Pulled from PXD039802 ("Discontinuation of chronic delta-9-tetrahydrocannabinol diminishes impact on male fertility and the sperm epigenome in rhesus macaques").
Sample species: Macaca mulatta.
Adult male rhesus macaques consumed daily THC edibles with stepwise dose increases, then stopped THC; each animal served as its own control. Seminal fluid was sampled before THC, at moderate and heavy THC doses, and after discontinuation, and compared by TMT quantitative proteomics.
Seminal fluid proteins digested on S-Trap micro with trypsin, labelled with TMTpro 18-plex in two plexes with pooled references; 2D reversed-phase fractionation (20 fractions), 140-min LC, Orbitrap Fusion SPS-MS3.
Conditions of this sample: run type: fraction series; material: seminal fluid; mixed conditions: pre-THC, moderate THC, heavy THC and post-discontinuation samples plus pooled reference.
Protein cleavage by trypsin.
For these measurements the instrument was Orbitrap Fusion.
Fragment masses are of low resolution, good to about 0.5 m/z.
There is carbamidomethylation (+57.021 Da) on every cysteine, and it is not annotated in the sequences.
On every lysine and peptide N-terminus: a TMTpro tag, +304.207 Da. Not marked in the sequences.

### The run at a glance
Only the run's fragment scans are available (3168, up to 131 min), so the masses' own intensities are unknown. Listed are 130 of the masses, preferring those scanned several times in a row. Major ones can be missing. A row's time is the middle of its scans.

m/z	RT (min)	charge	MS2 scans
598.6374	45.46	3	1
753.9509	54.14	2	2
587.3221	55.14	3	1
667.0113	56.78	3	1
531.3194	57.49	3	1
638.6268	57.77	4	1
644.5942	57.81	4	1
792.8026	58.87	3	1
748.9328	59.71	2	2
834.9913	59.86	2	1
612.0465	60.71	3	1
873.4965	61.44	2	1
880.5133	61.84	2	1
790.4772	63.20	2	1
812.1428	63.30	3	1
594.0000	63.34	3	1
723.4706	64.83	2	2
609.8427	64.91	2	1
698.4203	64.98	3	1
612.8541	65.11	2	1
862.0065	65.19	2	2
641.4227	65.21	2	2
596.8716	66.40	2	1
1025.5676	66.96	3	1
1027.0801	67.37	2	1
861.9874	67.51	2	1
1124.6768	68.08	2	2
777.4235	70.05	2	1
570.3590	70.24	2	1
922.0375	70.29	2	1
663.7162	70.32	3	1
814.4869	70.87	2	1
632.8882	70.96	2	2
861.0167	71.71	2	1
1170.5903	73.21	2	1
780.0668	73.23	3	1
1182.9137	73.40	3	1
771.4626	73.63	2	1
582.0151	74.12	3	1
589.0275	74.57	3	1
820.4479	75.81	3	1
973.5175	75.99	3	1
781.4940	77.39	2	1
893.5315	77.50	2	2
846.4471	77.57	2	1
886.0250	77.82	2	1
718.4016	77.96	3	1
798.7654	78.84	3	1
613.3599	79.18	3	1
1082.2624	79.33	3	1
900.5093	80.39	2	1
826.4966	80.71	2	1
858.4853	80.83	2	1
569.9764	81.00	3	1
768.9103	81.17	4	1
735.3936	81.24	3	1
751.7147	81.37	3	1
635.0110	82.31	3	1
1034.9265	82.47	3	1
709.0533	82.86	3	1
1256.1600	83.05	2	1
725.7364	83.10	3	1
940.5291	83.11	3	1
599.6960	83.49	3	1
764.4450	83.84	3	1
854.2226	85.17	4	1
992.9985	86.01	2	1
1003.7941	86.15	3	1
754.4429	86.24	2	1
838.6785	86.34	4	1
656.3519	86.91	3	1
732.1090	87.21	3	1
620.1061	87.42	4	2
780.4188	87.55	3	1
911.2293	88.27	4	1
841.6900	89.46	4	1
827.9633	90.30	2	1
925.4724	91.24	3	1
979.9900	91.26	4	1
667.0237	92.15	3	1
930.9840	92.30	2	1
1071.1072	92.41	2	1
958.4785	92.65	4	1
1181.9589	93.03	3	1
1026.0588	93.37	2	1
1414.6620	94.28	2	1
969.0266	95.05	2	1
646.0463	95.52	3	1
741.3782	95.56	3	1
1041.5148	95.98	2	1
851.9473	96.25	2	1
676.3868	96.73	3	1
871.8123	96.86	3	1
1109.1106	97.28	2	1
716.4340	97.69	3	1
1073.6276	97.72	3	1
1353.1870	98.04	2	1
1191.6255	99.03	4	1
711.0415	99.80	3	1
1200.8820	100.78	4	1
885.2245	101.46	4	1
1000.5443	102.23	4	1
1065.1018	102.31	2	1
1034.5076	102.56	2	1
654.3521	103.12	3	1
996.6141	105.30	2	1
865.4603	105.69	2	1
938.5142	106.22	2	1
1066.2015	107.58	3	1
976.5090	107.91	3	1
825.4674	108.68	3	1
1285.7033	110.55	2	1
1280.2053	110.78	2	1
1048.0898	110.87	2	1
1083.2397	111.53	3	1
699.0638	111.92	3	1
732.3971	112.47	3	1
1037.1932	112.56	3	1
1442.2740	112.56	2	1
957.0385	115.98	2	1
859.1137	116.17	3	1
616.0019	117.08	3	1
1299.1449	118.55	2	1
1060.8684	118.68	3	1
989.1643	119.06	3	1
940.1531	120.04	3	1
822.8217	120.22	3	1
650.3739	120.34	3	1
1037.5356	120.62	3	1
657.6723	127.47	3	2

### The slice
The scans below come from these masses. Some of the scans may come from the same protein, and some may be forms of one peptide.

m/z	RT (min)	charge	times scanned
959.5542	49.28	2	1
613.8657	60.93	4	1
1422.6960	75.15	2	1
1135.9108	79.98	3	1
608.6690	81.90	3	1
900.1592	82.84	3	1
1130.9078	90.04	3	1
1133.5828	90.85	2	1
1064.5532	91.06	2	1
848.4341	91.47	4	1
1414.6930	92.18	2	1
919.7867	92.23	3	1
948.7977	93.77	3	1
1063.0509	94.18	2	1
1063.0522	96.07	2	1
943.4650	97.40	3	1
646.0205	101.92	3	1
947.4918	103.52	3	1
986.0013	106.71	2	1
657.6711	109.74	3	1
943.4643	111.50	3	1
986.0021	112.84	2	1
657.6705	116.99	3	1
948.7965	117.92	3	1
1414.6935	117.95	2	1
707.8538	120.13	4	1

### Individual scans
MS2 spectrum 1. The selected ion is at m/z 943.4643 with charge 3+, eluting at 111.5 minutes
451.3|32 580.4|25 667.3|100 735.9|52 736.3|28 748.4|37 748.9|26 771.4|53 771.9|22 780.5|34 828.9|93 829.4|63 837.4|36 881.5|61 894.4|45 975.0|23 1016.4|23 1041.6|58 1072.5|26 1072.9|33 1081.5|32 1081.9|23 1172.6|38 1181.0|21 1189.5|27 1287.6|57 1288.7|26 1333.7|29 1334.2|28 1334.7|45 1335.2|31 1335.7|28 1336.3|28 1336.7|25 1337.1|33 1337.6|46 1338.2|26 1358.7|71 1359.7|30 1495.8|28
Interpreted peaks:
| m/z | ion |
|---|---|
| 451.3 | y1 |
| 580.4 | y2 |
| 780.5 | y4 |
| 881.5 | y5 |
| 1041.6 | y6 |
| 1172.6 | y7 |
| 1287.6 | y8 |
| 1358.7 | y9 |
| 1495.8 | y10 |
| 748.4 | y10^2+ |
| 837.4 | b5 |
| 1333.7 | b9 |
| 735.9 | b10^2+ |
| 771.4 | b11^2+ |
| 828.9 | b12^2+ |
| 894.4 | b13^2+ |
| 1081.5 | b16^2+ |
| 1189.5 | b18^2+ |
| 1072.5 | b16-H2O^2+ |
| 667.3 | y3 or b9^2+ |
| 1016.4 | b15-H2O^2+ or b15-NH3^2+ |
| 1181.0 | b18-NH3^2+ or b18-H2O^2+ |
| 1288.7 | y8 iso1 |
| 1359.7 | y9 iso1 |
First choice: AFNAETFTFHADMCTLSEK
Probability: 99%
Competing matches: none

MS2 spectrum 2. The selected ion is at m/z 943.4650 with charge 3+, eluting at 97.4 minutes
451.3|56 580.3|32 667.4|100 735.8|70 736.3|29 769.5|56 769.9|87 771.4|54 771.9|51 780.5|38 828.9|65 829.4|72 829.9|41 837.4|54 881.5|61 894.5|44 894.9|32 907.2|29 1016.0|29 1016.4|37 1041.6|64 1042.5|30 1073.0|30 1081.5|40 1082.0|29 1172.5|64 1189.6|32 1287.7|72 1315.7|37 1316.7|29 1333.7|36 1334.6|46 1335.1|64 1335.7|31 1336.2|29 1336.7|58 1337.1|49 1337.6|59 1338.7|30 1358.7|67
The same precursor as scan 1, but 14 min earlier. Recurring here: that scan's y1, y2, y4, y5, y6, y7, y8 and y9.
Interpreted peaks:
| m/z | ion |
|---|---|
| 451.3 | y1 |
| 580.3 | y2 |
| 667.4 | y3 |
| 780.5 | y4 |
| 881.5 | y5 |
| 1041.6 | y6 |
| 1172.5 | y7 |
| 1287.7 | y8 |
| 1358.7 | y9 |
| 769.5 | y17^3+ |
| 837.4 | b5 |
| 1333.7 | b9 |
| 735.8 | b10^2+ |
| 771.4 | b11^2+ |
| 828.9 | b12^2+ |
| 894.5 | b13^2+ |
| 1081.5 | b16^2+ |
| 1189.6 | b18^2+ |
| 1016.0 | b15-H2O^2+ |
| 1042.5 | y6 iso1 |
First choice: AFNAETFTFHADMCTLSEK
Probability: 99%
Competing matches: none

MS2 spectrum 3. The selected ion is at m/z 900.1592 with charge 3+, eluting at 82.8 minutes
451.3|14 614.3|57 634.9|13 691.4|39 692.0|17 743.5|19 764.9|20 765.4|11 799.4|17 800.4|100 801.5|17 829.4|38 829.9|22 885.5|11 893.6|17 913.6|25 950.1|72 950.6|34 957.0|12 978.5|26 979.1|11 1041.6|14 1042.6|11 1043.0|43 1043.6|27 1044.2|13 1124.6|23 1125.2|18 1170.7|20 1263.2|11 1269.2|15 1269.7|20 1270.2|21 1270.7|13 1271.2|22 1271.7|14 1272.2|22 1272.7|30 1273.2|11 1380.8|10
Interpreted peaks:
| m/z | ion |
|---|---|
| 451.3 | y1 |
| 614.3 | y2 |
| 743.5 | y3 |
| 800.4 | y4 |
| 913.6 | y5 |
| 1041.6 | y6 |
| 1170.7 | y7 |
| 634.9 | b5^2+ |
| 691.4 | b6^2+ |
| 764.9 | b7^2+ |
| 829.4 | b8^2+ |
| 893.6 | b9^2+ |
| 950.1 | b10^2+ |
| 978.5 | b11^2+ |
| 1043.0 | b12^2+ |
| 1124.6 | b13^2+ |
| 801.5 | y4 iso1 |
| 1042.6 | y6 iso1 |
First choice: KQNCELFEQLGEYK
Probability: 99%
Competing matches: none

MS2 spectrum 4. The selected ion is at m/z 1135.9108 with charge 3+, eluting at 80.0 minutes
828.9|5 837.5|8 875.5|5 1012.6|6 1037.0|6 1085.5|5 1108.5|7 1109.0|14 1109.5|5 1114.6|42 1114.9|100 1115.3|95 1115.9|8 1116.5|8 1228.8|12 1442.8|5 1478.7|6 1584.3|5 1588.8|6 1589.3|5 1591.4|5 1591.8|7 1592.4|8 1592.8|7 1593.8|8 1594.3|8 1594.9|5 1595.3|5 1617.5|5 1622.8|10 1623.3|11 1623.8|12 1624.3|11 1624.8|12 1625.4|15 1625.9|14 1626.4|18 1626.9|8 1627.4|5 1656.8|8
Relative to scan 1, the neutral mass is about 577.34 Da heavier. Shared peaks include scan 1's b5 and b12^2+. Shifted by that mass, divided by the ion's charge: that scan's y10^2+ to 1037.0 (y12^2+ here).
Interpreted peaks:
| m/z | ion |
|---|---|
| 1012.6 | y3 |
| 1228.8 | y5 |
| 875.5 | y9^2+ |
| 1037.0 | y12^2+ |
| 837.5 | b5 |
| 1085.5 | b7 |
| 1656.8 | b12 |
| 828.9 | b12^2+ |
First choice: AFNAETFTFHADM[Oxidation]CTLSEKEK
Probability: 90%
Competing matches: none

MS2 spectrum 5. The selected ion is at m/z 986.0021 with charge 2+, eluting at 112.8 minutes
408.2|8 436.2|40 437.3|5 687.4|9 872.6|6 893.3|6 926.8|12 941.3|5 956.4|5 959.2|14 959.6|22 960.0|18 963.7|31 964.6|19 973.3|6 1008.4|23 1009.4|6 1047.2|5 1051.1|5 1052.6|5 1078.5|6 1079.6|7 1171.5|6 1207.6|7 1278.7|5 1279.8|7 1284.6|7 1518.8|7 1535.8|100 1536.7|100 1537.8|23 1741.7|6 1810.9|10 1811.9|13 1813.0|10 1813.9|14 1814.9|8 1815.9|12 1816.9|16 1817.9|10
Interpreted peaks:
| m/z | ion |
|---|---|
| 687.4 | y6 |
| 963.7 | y8 |
| 1078.5 | y9 |
| 1207.6 | y10 |
| 1278.7 | y11 |
| 1535.8 | y13 |
| 436.2 | b1 |
| 893.3 | b5 |
| 1008.4 | b6 |
| 1171.5 | b7 |
| 1284.6 | b8 |
| 1518.8 | y13-NH3 |
| 408.2 | a1 |
| 437.3 | b1 iso1 |
| 964.6 | y8 iso1 |
| 1009.4 | b6 iso1 |
| 1536.7 | y13 iso1 |
First choice: MPCAEDYLSVVLNR
Probability: 99%
Competing matches: none

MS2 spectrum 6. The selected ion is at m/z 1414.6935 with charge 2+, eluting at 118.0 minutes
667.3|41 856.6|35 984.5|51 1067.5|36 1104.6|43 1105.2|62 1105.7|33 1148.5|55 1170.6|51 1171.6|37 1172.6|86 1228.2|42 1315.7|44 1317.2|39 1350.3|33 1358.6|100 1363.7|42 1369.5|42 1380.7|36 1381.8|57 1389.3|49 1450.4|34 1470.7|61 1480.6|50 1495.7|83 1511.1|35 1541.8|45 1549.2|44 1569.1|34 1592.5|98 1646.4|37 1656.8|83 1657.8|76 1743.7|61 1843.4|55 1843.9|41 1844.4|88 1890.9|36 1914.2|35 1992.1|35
The same neutral mass as scan 2, at another charge, but 21 min later. Shared peaks include scan 2's y3, y7 and y9.
Interpreted peaks:
| m/z | ion |
|---|---|
| 667.3 | y3 |
| 1172.6 | y7 |
| 1358.6 | y9 |
| 1495.7 | y10 |
| 1743.7 | y12 |
| 1890.9 | y13 |
| 1992.1 | y14 |
| 1470.7 | b10 |
| 1541.8 | b11 |
| 1656.8 | b12 |
| 1067.5 | b7-H2O |
| 1315.7 | b9-H2O |
| 1657.8 | b12 iso1 |
First choice: AFNAETFTFHADMCTLSEK
Probability: 90%
Competing matches: none

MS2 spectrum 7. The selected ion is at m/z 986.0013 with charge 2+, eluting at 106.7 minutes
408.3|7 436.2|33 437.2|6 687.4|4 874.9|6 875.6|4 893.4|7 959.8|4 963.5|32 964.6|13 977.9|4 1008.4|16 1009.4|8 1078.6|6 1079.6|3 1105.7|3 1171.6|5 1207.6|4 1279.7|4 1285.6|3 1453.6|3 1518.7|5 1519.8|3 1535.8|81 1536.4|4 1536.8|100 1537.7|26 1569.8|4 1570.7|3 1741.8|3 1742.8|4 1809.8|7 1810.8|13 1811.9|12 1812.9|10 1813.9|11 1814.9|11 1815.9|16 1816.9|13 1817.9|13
Same precursor as scan 5, but 6 min earlier. The peaks in common include that scan's b5, b6, b7, y6, y8, y9, y10 and y13.
Interpreted peaks:
| m/z | ion |
|---|---|
| 687.4 | y6 |
| 963.5 | y8 |
| 1078.6 | y9 |
| 1207.6 | y10 |
| 1535.8 | y13 |
| 436.2 | b1 |
| 893.4 | b5 |
| 1008.4 | b6 |
| 1171.6 | b7 |
| 1569.8 | b11 |
| 1518.7 | y13-NH3 |
| 408.3 | a1 |
| 437.2 | b1 iso1 |
| 964.6 | y8 iso1 |
| 1009.4 | b6 iso1 |
| 1079.6 | y9 iso1 |
| 1519.8 | y13-NH3 iso1 |
| 1570.7 | b11 iso1 |
First choice: MPCAEDYLSVVLNR
Probability: 99%
Competing matches: none

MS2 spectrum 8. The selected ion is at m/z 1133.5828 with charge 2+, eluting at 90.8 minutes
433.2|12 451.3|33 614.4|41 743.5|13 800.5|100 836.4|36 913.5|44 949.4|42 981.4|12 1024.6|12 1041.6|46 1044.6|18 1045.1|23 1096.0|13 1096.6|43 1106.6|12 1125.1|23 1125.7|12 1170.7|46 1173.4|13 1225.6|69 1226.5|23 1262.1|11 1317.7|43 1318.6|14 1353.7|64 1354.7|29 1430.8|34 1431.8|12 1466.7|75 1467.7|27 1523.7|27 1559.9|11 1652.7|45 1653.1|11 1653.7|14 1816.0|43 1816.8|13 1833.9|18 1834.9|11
Relative to scan 3, this peptide measures about 432.30 Da lighter. The peaks in common include scan 3's y1, y2, y3, y4, y5, y6 and y7.
Interpreted peaks:
| m/z | ion |
|---|---|
| 451.3 | y1 |
| 614.4 | y2 |
| 743.5 | y3 |
| 800.5 | y4 |
| 913.5 | y5 |
| 1041.6 | y6 |
| 1170.7 | y7 |
| 1317.7 | y8 |
| 1430.8 | y9 |
| 1559.9 | y10 |
| 1833.9 | y12 |
| 433.2 | b1 |
| 836.4 | b4 |
| 949.4 | b5 |
| 1096.6 | b6 |
| 1225.6 | b7 |
| 1353.7 | b8 |
| 1466.7 | b9 |
| 1523.7 | b10 |
| 1652.7 | b11 |
| 1816.0 | b12 |
| 1024.6 | y6-NH3 |
| 1226.5 | b7 iso1 |
| 1318.6 | y8 iso1 |
| 1354.7 | b8 iso1 |
| 1431.8 | y9 iso1 |
| 1467.7 | b9 iso1 |
| 1816.8 | b12 iso1 |
| 1834.9 | y12 iso1 |
First choice: QNCELFEQLGEYK
Probability: 99%
Competing matches: none

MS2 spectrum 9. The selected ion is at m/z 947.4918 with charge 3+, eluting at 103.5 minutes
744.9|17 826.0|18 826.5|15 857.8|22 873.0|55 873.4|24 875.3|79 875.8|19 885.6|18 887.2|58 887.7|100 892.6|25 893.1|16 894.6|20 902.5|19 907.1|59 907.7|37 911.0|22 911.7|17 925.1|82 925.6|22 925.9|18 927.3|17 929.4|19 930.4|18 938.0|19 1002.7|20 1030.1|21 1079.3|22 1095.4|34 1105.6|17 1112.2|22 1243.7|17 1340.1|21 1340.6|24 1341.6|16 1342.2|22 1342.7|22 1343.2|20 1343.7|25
Interpreted peaks: none made
First choice: unassigned

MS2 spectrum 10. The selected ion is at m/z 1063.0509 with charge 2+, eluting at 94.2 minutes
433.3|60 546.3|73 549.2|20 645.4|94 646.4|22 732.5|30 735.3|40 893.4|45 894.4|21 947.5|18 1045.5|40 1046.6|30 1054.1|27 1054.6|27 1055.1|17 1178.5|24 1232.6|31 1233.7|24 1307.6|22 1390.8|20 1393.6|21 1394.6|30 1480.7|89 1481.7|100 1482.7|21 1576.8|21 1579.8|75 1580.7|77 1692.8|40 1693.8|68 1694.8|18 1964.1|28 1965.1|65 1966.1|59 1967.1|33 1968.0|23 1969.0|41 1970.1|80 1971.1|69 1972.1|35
Interpreted peaks:
| m/z | ion |
|---|---|
| 549.2 | y4 |
| 735.3 | y5 |
| 893.4 | y7 |
| 1178.5 | y10 |
| 1393.6 | y12 |
| 1480.7 | y13 |
| 1579.8 | y14 |
| 1692.8 | y15 |
| 433.3 | b1 |
| 546.3 | b2 |
| 645.4 | b3 |
| 732.5 | b4 |
| 947.5 | b6 |
| 1232.6 | b9 |
| 1390.8 | b11 |
| 1576.8 | b12 |
| 1045.5 | b7-NH3 |
| 1054.1 | parent-H2O^2+ |
| 646.4 | b3 iso1 |
| 894.4 | y7 iso1 |
| 1046.6 | b7-NH3 iso1 |
| 1233.7 | b9 iso1 |
| 1481.7 | y13 iso1 |
| 1580.7 | y14 iso1 |
First choice: QIVSSQN[Deamidated]GLSAWTSWR
Probability: 95%
Competing matches: none

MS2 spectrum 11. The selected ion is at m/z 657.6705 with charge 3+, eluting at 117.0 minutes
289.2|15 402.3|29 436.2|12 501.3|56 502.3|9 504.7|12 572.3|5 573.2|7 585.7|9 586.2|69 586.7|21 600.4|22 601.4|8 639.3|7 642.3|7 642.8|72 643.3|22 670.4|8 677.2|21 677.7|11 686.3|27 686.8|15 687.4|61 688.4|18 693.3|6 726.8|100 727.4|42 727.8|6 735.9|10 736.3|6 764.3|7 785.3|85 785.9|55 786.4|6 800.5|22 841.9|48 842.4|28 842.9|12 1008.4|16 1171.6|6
Same neutral mass as scan 5, in a different charge state, but 4 min later. The peaks in common include that scan's b1, b6, b7 and y6.
Interpreted peaks:
| m/z | ion |
|---|---|
| 289.2 | y2 |
| 402.3 | y3 |
| 501.3 | y4 |
| 600.4 | y5 |
| 687.4 | y6 |
| 800.5 | y7 |
| 436.2 | b1 |
| 693.3 | b3 |
| 764.3 | b4 |
| 1008.4 | b6 |
| 504.7 | b6^2+ |
| 1171.6 | b7 |
| 586.2 | b7^2+ |
| 642.8 | b8^2+ |
| 686.3 | b9^2+ |
| 735.9 | b10^2+ |
| 785.3 | b11^2+ |
| 841.9 | b12^2+ |
| 670.4 | y6-NH3 |
| 677.2 | b9-H2O^2+ |
| 726.8 | b10-H2O^2+ |
| 502.3 | y4 iso1 |
| 601.4 | y5 iso1 |
| 688.4 | y6 iso1 |
First choice: MPCAEDYLSVVLNR
Probability: 99%
Competing matches: none

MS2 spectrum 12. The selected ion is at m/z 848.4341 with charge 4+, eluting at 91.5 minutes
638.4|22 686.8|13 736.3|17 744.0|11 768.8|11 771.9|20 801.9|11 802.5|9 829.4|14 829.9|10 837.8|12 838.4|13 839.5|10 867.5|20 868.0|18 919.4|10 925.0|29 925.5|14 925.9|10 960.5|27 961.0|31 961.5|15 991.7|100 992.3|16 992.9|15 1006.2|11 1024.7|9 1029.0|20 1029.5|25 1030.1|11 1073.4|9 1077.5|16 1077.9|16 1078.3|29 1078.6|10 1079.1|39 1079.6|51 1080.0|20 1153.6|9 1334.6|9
Interpreted peaks:
| m/z | ion |
|---|---|
| 867.5 | y9^2+ |
| 925.0 | y10^2+ |
| 961.0 | y11^2+ |
| 1029.0 | y12^2+ |
| 1006.2 | y20^3+ |
| 638.4 | b3 |
| 838.4 | b5 |
| 1334.6 | b9 |
| 736.3 | b10^2+ |
| 771.9 | b11^2+ |
| 829.4 | b12^2+ |
First choice: AFN[Deamidated]AETFTFHADMCTLSEKEK
Probability: 85%
Competing matches: something unlisted - 15%

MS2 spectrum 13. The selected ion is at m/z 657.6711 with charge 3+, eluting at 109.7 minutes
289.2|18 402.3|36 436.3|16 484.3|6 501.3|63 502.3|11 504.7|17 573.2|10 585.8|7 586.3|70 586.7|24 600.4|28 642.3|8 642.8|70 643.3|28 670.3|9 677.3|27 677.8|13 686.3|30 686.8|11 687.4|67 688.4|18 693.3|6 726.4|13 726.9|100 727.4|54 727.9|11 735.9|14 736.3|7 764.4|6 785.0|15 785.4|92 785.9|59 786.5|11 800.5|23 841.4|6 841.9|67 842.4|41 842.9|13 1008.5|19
Same precursor as scan 11, but 7 min earlier. Shared peaks include that scan's b11^2+, b12^2+, y2, y3, y4, y5, y6 and y7.
Interpreted peaks:
| m/z | ion |
|---|---|
| 289.2 | y2 |
| 402.3 | y3 |
| 501.3 | y4 |
| 600.4 | y5 |
| 687.4 | y6 |
| 800.5 | y7 |
| 436.3 | b1 |
| 693.3 | b3 |
| 764.4 | b4 |
| 1008.5 | b6 |
| 586.3 | b7^2+ |
| 642.8 | b8^2+ |
| 686.3 | b9^2+ |
| 735.9 | b10^2+ |
| 785.4 | b11^2+ |
| 841.9 | b12^2+ |
| 484.3 | y4-NH3 |
| 670.3 | y6-NH3 |
| 677.3 | b9-H2O^2+ |
| 726.9 | b10-H2O^2+ |
| 502.3 | y4 iso1 |
| 688.4 | y6 iso1 |
First choice: MPCAEDYLSVVLNR
Probability: 99%
Competing matches: none

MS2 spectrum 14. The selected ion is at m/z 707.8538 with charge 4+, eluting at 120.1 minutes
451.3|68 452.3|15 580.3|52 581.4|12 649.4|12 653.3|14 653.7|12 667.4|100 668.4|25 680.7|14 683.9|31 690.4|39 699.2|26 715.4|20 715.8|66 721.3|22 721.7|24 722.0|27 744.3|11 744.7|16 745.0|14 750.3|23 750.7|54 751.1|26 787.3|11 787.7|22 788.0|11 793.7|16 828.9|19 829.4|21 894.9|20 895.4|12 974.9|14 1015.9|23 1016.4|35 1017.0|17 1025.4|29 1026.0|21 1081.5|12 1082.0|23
The same neutral mass as scan 2, at another charge, but 23 min later. Shared peaks include scan 2's b12^2+, b16^2+, y1, y2 and y3.
Interpreted peaks:
| m/z | ion |
|---|---|
| 451.3 | y1 |
| 580.3 | y2 |
| 667.4 | y3 |
| 829.4 | b12^2+ |
| 974.9 | b14^2+ |
| 1025.4 | b15^2+ |
| 1081.5 | b16^2+ |
| 649.4 | y3-H2O |
| 690.4 | b4-H2O |
| 1015.9 | b15-H2O^2+ |
| 452.3 | y1 iso1 |
| 581.4 | y2 iso1 |
| 668.4 | y3 iso1 |
First choice: AFNAETFTFHADMCTLSEK
Probability: 90%
Competing matches: none

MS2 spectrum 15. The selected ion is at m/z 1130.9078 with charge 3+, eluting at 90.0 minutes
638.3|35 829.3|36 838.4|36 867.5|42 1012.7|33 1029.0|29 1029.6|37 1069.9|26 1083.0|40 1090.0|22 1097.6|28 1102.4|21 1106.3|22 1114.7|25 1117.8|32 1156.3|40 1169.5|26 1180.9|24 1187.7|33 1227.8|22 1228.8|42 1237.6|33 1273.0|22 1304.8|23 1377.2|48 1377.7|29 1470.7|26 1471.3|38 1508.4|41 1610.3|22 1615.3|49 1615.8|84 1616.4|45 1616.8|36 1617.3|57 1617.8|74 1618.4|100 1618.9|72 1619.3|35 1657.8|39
The same neutral mass as scan 12, in a different charge state. Shared peaks include scan 12's b3, b5, b12^2+, y9^2+ and y12^2+.
Interpreted peaks:
| m/z | ion |
|---|---|
| 1012.7 | y3 |
| 1228.8 | y5 |
| 867.5 | y9^2+ |
| 1029.0 | y12^2+ |
| 1102.4 | y13^2+ |
| 1377.2 | y18^2+ |
| 1508.4 | y20^2+ |
| 638.3 | b3 |
| 838.4 | b5 |
| 1187.7 | b8 |
| 1657.8 | b12 |
| 829.3 | b12^2+ |
| 1470.7 | b20^2+ |
| 1169.5 | b8-H2O |
| 1180.9 | b18-H2O^2+ |
First choice: AFN[Deamidated]AETFTFHADMCTLSEKEK
Probability: 98%
Competing matches: none

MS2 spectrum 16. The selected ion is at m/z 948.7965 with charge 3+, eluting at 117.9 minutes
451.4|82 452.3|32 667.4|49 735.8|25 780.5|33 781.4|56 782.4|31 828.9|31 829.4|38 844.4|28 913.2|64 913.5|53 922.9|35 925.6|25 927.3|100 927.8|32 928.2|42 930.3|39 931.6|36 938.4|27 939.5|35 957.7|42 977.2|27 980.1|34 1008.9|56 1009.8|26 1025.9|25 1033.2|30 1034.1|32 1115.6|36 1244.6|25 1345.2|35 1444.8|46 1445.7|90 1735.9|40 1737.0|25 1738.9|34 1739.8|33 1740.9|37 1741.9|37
Relative to scan 14, this peptide measures about 15.98 Da heavier. Recurring here: that scan's b12^2+, y1 and y3. Moved by the same mass, divided by the ion's charge: that scan's b15^2+ to 1033.2.
Interpreted peaks:
| m/z | ion |
|---|---|
| 451.4 | y1 |
| 667.4 | y3 |
| 780.5 | y4 |
| 938.4 | b6 |
| 735.8 | b10^2+ |
| 828.9 | b12^2+ |
| 1033.2 | b15^2+ |
| 452.3 | y1 iso1 |
First choice: AFNAETFTFHADM[Oxidation]CTLSEK
Probability: 90%
Competing matches: none

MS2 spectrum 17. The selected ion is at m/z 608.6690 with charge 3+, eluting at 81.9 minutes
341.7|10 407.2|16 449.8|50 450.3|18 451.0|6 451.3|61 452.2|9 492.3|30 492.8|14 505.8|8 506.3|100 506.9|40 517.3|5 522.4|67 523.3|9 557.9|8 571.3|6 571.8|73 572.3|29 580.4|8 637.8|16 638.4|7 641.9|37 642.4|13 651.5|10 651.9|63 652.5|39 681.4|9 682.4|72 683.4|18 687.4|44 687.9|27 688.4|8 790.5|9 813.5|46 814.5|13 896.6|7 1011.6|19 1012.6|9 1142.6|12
Interpreted peaks:
| m/z | ion |
|---|---|
| 451.3 | y1 |
| 522.4 | y2 |
| 682.4 | y3 |
| 341.7 | y3^2+ |
| 813.5 | y4 |
| 407.2 | y4^2+ |
| 449.8 | b5^2+ |
| 1011.6 | b6 |
| 506.3 | b6^2+ |
| 1142.6 | b7 |
| 571.8 | b7^2+ |
| 651.9 | b8^2+ |
| 687.4 | b9^2+ |
| 452.2 | y1 iso1 |
| 523.3 | y2 iso1 |
| 683.4 | y3 iso1 |
| 814.5 | y4 iso1 |
| 1012.6 | b6 iso1 |
First choice: HILDDIMCAK
Probability: 99%
Competing matches: none

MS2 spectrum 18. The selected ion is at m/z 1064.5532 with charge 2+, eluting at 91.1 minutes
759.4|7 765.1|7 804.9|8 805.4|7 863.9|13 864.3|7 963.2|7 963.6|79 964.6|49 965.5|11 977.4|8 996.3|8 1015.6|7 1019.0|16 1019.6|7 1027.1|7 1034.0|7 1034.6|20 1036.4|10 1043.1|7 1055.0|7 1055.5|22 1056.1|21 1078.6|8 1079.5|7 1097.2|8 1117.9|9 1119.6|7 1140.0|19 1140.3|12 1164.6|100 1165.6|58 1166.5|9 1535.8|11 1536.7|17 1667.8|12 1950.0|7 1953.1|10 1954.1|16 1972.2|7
Interpreted peaks:
| m/z | ion |
|---|---|
| 963.6 | y8 |
| 1078.6 | y9 |
| 1535.8 | y13 |
| 1164.6 | b7 |
| 1953.1 | b14 |
| 759.4 | y13-H2O^2+ |
| 1055.0 | parent-H2O^2+ |
| 964.6 | y8 iso1 |
| 1079.5 | y9 iso1 |
| 1165.6 | b7 iso1 |
First choice: RMPCAEDYLSVVLNR picked at isotope +1
Probability: 45%
Competing matches: RMPCAEDYLSVVLN[Deamidated]R - 15%; something unlisted - 40%
Deamidation and a 13C precursor both add about 1 Da.

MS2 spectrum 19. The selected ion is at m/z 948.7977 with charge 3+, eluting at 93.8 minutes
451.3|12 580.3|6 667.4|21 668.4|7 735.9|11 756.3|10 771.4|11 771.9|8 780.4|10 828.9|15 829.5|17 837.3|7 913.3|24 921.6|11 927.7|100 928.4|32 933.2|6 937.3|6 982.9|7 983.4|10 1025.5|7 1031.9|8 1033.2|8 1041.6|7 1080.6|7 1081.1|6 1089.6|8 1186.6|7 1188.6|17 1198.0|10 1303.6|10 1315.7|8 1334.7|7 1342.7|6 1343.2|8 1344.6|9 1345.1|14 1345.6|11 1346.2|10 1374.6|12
Same precursor as scan 16, but 24 min earlier. The peaks in common include that scan's b10^2+, b12^2+, b15^2+, y1, y3 and y4.
Interpreted peaks:
| m/z | ion |
|---|---|
| 451.3 | y1 |
| 580.3 | y2 |
| 667.4 | y3 |
| 780.4 | y4 |
| 1041.6 | y6 |
| 1188.6 | y7 |
| 1303.6 | y8 |
| 1374.6 | y9 |
| 756.3 | y10^2+ |
| 837.3 | b5 |
| 1186.6 | b8 |
| 735.9 | b10^2+ |
| 771.4 | b11^2+ |
| 828.9 | b12^2+ |
| 1033.2 | b15^2+ |
| 1089.6 | b16^2+ |
| 1198.0 | b18^2+ |
| 1315.7 | b9-H2O |
| 1080.6 | b16-H2O^2+ |
| 668.4 | y3 iso1 |
First choice: AFNAETFTFHADM[Oxidation]CTLSEK
Probability: 99%
Competing matches: none

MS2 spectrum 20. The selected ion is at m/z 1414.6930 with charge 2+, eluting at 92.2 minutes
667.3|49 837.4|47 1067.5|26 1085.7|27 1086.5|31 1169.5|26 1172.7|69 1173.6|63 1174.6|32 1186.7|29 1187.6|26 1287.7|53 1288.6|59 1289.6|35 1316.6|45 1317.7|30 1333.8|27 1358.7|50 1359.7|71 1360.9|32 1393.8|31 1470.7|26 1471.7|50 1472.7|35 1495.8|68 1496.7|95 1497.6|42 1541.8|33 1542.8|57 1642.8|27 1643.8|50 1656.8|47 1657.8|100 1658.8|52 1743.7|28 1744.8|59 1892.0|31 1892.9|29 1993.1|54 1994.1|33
The same neutral mass as scan 1, in a different charge state, but 19 min earlier. Shared peaks include scan 1's b5, b9, y7, y8, y9 and y10.
Interpreted peaks:
| m/z | ion |
|---|---|
| 667.3 | y3 |
| 1172.7 | y7 |
| 1287.7 | y8 |
| 1358.7 | y9 |
| 1495.8 | y10 |
| 1642.8 | y11 |
| 1743.7 | y12 |
| 837.4 | b5 |
| 1085.7 | b7 |
| 1186.7 | b8 |
| 1333.8 | b9 |
| 1470.7 | b10 |
| 1541.8 | b11 |
| 1656.8 | b12 |
| 1067.5 | b7-H2O |
| 1169.5 | b8-NH3 |
| 1173.6 | y7 iso1 |
| 1187.6 | b8 iso1 |
First choice: AFNAETFTFHADMCTLSEK
Probability: 90%
Competing matches: none

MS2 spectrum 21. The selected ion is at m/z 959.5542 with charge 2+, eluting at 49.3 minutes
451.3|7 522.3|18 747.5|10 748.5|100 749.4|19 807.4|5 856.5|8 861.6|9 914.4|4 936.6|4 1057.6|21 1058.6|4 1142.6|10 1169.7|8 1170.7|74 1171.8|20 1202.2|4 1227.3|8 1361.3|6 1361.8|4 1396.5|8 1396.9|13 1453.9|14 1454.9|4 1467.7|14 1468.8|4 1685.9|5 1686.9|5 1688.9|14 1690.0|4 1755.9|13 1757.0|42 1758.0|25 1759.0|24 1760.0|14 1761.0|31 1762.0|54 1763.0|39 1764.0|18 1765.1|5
Interpreted peaks:
| m/z | ion |
|---|---|
| 451.3 | y1 |
| 522.3 | y2 |
| 748.5 | y4 |
| 861.6 | y5 |
| 1453.9 | y7 |
| 1057.6 | b3 |
| 1170.7 | b4 |
| 1396.9 | b6 |
| 1467.7 | b7 |
| 749.4 | y4 iso1 |
| 1058.6 | b3 iso1 |
| 1171.8 | b4 iso1 |
| 1454.9 | y7 iso1 |
| 1468.8 | b7 iso1 |
First choice: CCKLPEAK
Probability: 99%
Competing matches: none

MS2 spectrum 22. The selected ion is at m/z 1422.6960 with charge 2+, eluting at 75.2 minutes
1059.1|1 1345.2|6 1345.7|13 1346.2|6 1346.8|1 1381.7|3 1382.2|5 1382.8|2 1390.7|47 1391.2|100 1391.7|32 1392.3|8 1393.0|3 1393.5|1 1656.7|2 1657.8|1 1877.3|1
Interpreted peaks:
| m/z | ion |
|---|---|
| 1656.7 | b12 |
| 1657.8 | b12 iso1 |
First choice: AFNAETFTFHADM[Oxidation]CTLSEK
Probability: 60%
Competing matches: something unlisted - 40%

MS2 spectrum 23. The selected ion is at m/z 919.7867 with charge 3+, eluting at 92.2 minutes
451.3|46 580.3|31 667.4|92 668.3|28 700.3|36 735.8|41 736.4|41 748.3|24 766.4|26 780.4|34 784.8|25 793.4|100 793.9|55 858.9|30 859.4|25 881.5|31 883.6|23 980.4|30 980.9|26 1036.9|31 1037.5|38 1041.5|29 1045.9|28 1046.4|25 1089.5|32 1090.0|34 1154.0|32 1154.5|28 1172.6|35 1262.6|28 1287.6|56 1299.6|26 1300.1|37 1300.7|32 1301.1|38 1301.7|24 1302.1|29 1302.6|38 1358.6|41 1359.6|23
Relative to scan 1, this peptide measures about 71.03 Da lighter. Shared peaks include that scan's y1, y2, y4, y5, y6, y7, y8 and y9. Shifted by that mass, divided by the ion's charge: that scan's b5 to 766.4 (b4 here), b9 to 1262.6 (b8 here), b10^2+ to 700.3 (b9^2+ here), b11^2+ to 735.8 (b10^2+ here), b12^2+ to 793.4 (b11^2+ here).
Interpreted peaks:
| m/z | ion |
|---|---|
| 451.3 | y1 |
| 580.3 | y2 |
| 667.4 | y3 |
| 780.4 | y4 |
| 881.5 | y5 |
| 1041.5 | y6 |
| 1172.6 | y7 |
| 1287.6 | y8 |
| 1358.6 | y9 |
| 766.4 | b4 |
| 1262.6 | b8 |
| 700.3 | b9^2+ |
| 735.8 | b10^2+ |
| 793.4 | b11^2+ |
| 858.9 | b12^2+ |
| 1045.9 | b15^2+ |
| 1090.0 | b16^2+ |
| 980.4 | b14-H2O^2+ |
| 1036.9 | b15-H2O^2+ |
| 748.3 | y10^2+ or b4-H2O |
| 784.8 | b11-NH3^2+ or b11-H2O^2+ |
| 1154.5 | b17^2+ or y7-H2O |
| 668.3 | y3 iso1 |
| 1359.6 | y9 iso1 |
First choice: FNAETFTFHADMCTLSEK
Probability: 99%
Competing matches: none

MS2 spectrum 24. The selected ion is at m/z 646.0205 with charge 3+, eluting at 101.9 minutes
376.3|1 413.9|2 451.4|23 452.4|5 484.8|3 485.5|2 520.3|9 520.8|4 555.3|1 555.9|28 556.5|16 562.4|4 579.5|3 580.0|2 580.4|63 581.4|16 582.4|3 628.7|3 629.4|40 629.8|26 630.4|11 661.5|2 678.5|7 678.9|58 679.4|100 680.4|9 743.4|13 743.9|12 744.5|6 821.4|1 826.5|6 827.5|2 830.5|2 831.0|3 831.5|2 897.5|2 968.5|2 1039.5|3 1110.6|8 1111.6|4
Interpreted peaks:
| m/z | ion |
|---|---|
| 451.4 | y1 |
| 580.4 | y2 |
| 679.4 | y3 |
| 826.5 | y4 |
| 821.4 | b5 |
| 1039.5 | b7 |
| 520.3 | b7^2+ |
| 1110.6 | b8 |
| 555.9 | b8^2+ |
| 629.4 | b9^2+ |
| 678.9 | b10^2+ |
| 743.4 | b11^2+ |
| 562.4 | y2-H2O |
| 452.4 | y1 iso1 |
| 581.4 | y2 iso1 |
| 680.4 | y3 iso1 |
| 827.5 | y4 iso1 |
| 1111.6 | b8 iso1 |
First choice: GVMDNFAAFVEK
Probability: 99%
Competing matches: none

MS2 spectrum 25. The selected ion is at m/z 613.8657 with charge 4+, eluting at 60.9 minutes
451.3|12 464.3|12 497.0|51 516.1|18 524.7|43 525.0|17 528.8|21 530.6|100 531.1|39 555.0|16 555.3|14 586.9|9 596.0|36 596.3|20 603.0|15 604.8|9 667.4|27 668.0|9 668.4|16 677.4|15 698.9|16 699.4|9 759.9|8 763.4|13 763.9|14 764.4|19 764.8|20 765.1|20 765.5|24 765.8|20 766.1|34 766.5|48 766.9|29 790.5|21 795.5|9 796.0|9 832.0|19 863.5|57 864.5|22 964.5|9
Interpreted peaks:
| m/z | ion |
|---|---|
| 451.3 | y1 |
| 667.4 | y3 |
| 766.5 | y4 |
| 863.5 | y5 |
| 964.5 | y6 |
| 698.9 | y7^2+ |
| 763.9 | y8^2+ |
| 832.0 | y9^2+ |
| 677.4 | b3 |
| 790.5 | b4 |
| 464.3 | b5^2+ |
| 528.8 | b6^2+ |
| 497.0 | b7^3+ |
| 796.0 | b8^2+ |
| 530.6 | b8^3+ |
| 596.0 | b10^3+ |
| 864.5 | y5 iso1 |
First choice: LCVLHEKTPVSEK
Probability: 99%
Competing matches: none

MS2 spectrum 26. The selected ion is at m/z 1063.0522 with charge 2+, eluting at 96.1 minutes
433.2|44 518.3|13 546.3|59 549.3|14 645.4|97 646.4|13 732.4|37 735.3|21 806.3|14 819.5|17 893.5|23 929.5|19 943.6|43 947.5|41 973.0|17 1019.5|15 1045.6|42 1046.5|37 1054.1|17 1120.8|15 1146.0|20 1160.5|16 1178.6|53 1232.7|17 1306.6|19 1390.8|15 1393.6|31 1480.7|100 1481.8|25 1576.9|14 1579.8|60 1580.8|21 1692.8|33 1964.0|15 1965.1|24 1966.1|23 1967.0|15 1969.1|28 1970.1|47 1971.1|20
The same precursor as scan 10, but 2 min later. Recurring here: scan 10's y4, y5, y7, y10, y12, y13, y14 and y15.
Interpreted peaks:
| m/z | ion |
|---|---|
| 549.3 | y4 |
| 735.3 | y5 |
| 806.3 | y6 |
| 893.5 | y7 |
| 1178.6 | y10 |
| 1306.6 | y11 |
| 1393.6 | y12 |
| 1480.7 | y13 |
| 1579.8 | y14 |
| 1692.8 | y15 |
| 433.2 | b1 |
| 546.3 | b2 |
| 645.4 | b3 |
| 732.4 | b4 |
| 819.5 | b5 |
| 947.5 | b6 |
| 1232.7 | b9 |
| 1390.8 | b11 |
| 1576.9 | b12 |
| 1160.5 | y10-H2O |
| 929.5 | b6-H2O |
| 1045.6 | b7-NH3 |
| 518.3 | a2 |
| 1054.1 | parent-H2O^2+ |
| 646.4 | b3 iso1 |
| 1481.8 | y13 iso1 |
| 1580.8 | y14 iso1 |
First choice: QIVSSQN[Deamidated]GLSAWTSWR
Probability: 85%
Competing matches: something unlisted - 15%

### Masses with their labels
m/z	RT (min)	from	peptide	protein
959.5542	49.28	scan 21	CCKLPEAK	ALB
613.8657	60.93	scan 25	LCVLHEKTPVSEK	ALB
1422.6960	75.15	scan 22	AFNAETFTFHADM[Oxidation]CTLSEK (uncertain)	ALB, if the peptide is right
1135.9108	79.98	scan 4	AFNAETFTFHADM[Oxidation]CTLSEKEK	ALB
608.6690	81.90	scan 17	HILDDIMCAK	SPACA5
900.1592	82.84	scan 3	KQNCELFEQLGEYK	ALB
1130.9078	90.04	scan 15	AFN[Deamidated]AETFTFHADMCTLSEKEK	ALB
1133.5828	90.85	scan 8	QNCELFEQLGEYK	ALB
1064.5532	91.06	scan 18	RMPCAEDYLSVVLNR picked at isotope +1 (only a guess)	ALB, if the peptide is right
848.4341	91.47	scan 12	AFN[Deamidated]AETFTFHADMCTLSEKEK	ALB
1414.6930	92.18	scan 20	AFNAETFTFHADMCTLSEK	ALB
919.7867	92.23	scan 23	FNAETFTFHADMCTLSEK	ALB
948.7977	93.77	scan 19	AFNAETFTFHADM[Oxidation]CTLSEK	ALB
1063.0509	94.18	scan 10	QIVSSQN[Deamidated]GLSAWTSWR	SPACA5
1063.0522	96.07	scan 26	QIVSSQN[Deamidated]GLSAWTSWR	SPACA5
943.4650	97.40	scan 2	AFNAETFTFHADMCTLSEK	ALB
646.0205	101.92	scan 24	GVMDNFAAFVEK	ALB
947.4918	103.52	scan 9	no label	-
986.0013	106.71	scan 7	MPCAEDYLSVVLNR	ALB
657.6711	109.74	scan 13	MPCAEDYLSVVLNR	ALB
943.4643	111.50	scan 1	AFNAETFTFHADMCTLSEK	ALB
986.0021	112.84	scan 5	MPCAEDYLSVVLNR	ALB
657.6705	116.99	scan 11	MPCAEDYLSVVLNR	ALB
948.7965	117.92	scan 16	AFNAETFTFHADM[Oxidation]CTLSEK	ALB
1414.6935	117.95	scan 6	AFNAETFTFHADMCTLSEK	ALB
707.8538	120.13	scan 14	AFNAETFTFHADMCTLSEK	ALB

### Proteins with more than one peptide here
- Scans 1, 2, 3, 4, 5, 6, 7, 8, 11, 12, 13, 14, 15, 16, 19, 20, 21, 23, 24 and 25: 9 peptides of Albumin (ALB, Q28522). These scans cover residues 405-418, 453-460, 462-488, 517-537 and 562-573 of its 600 residues. Scans 18 and 22 may belong here too.
- Scans 10, 17 and 26: 2 peptides of Lysozyme E (SPACA5, F7FWH5). These scans cover residues 107-132 of its 159 residues.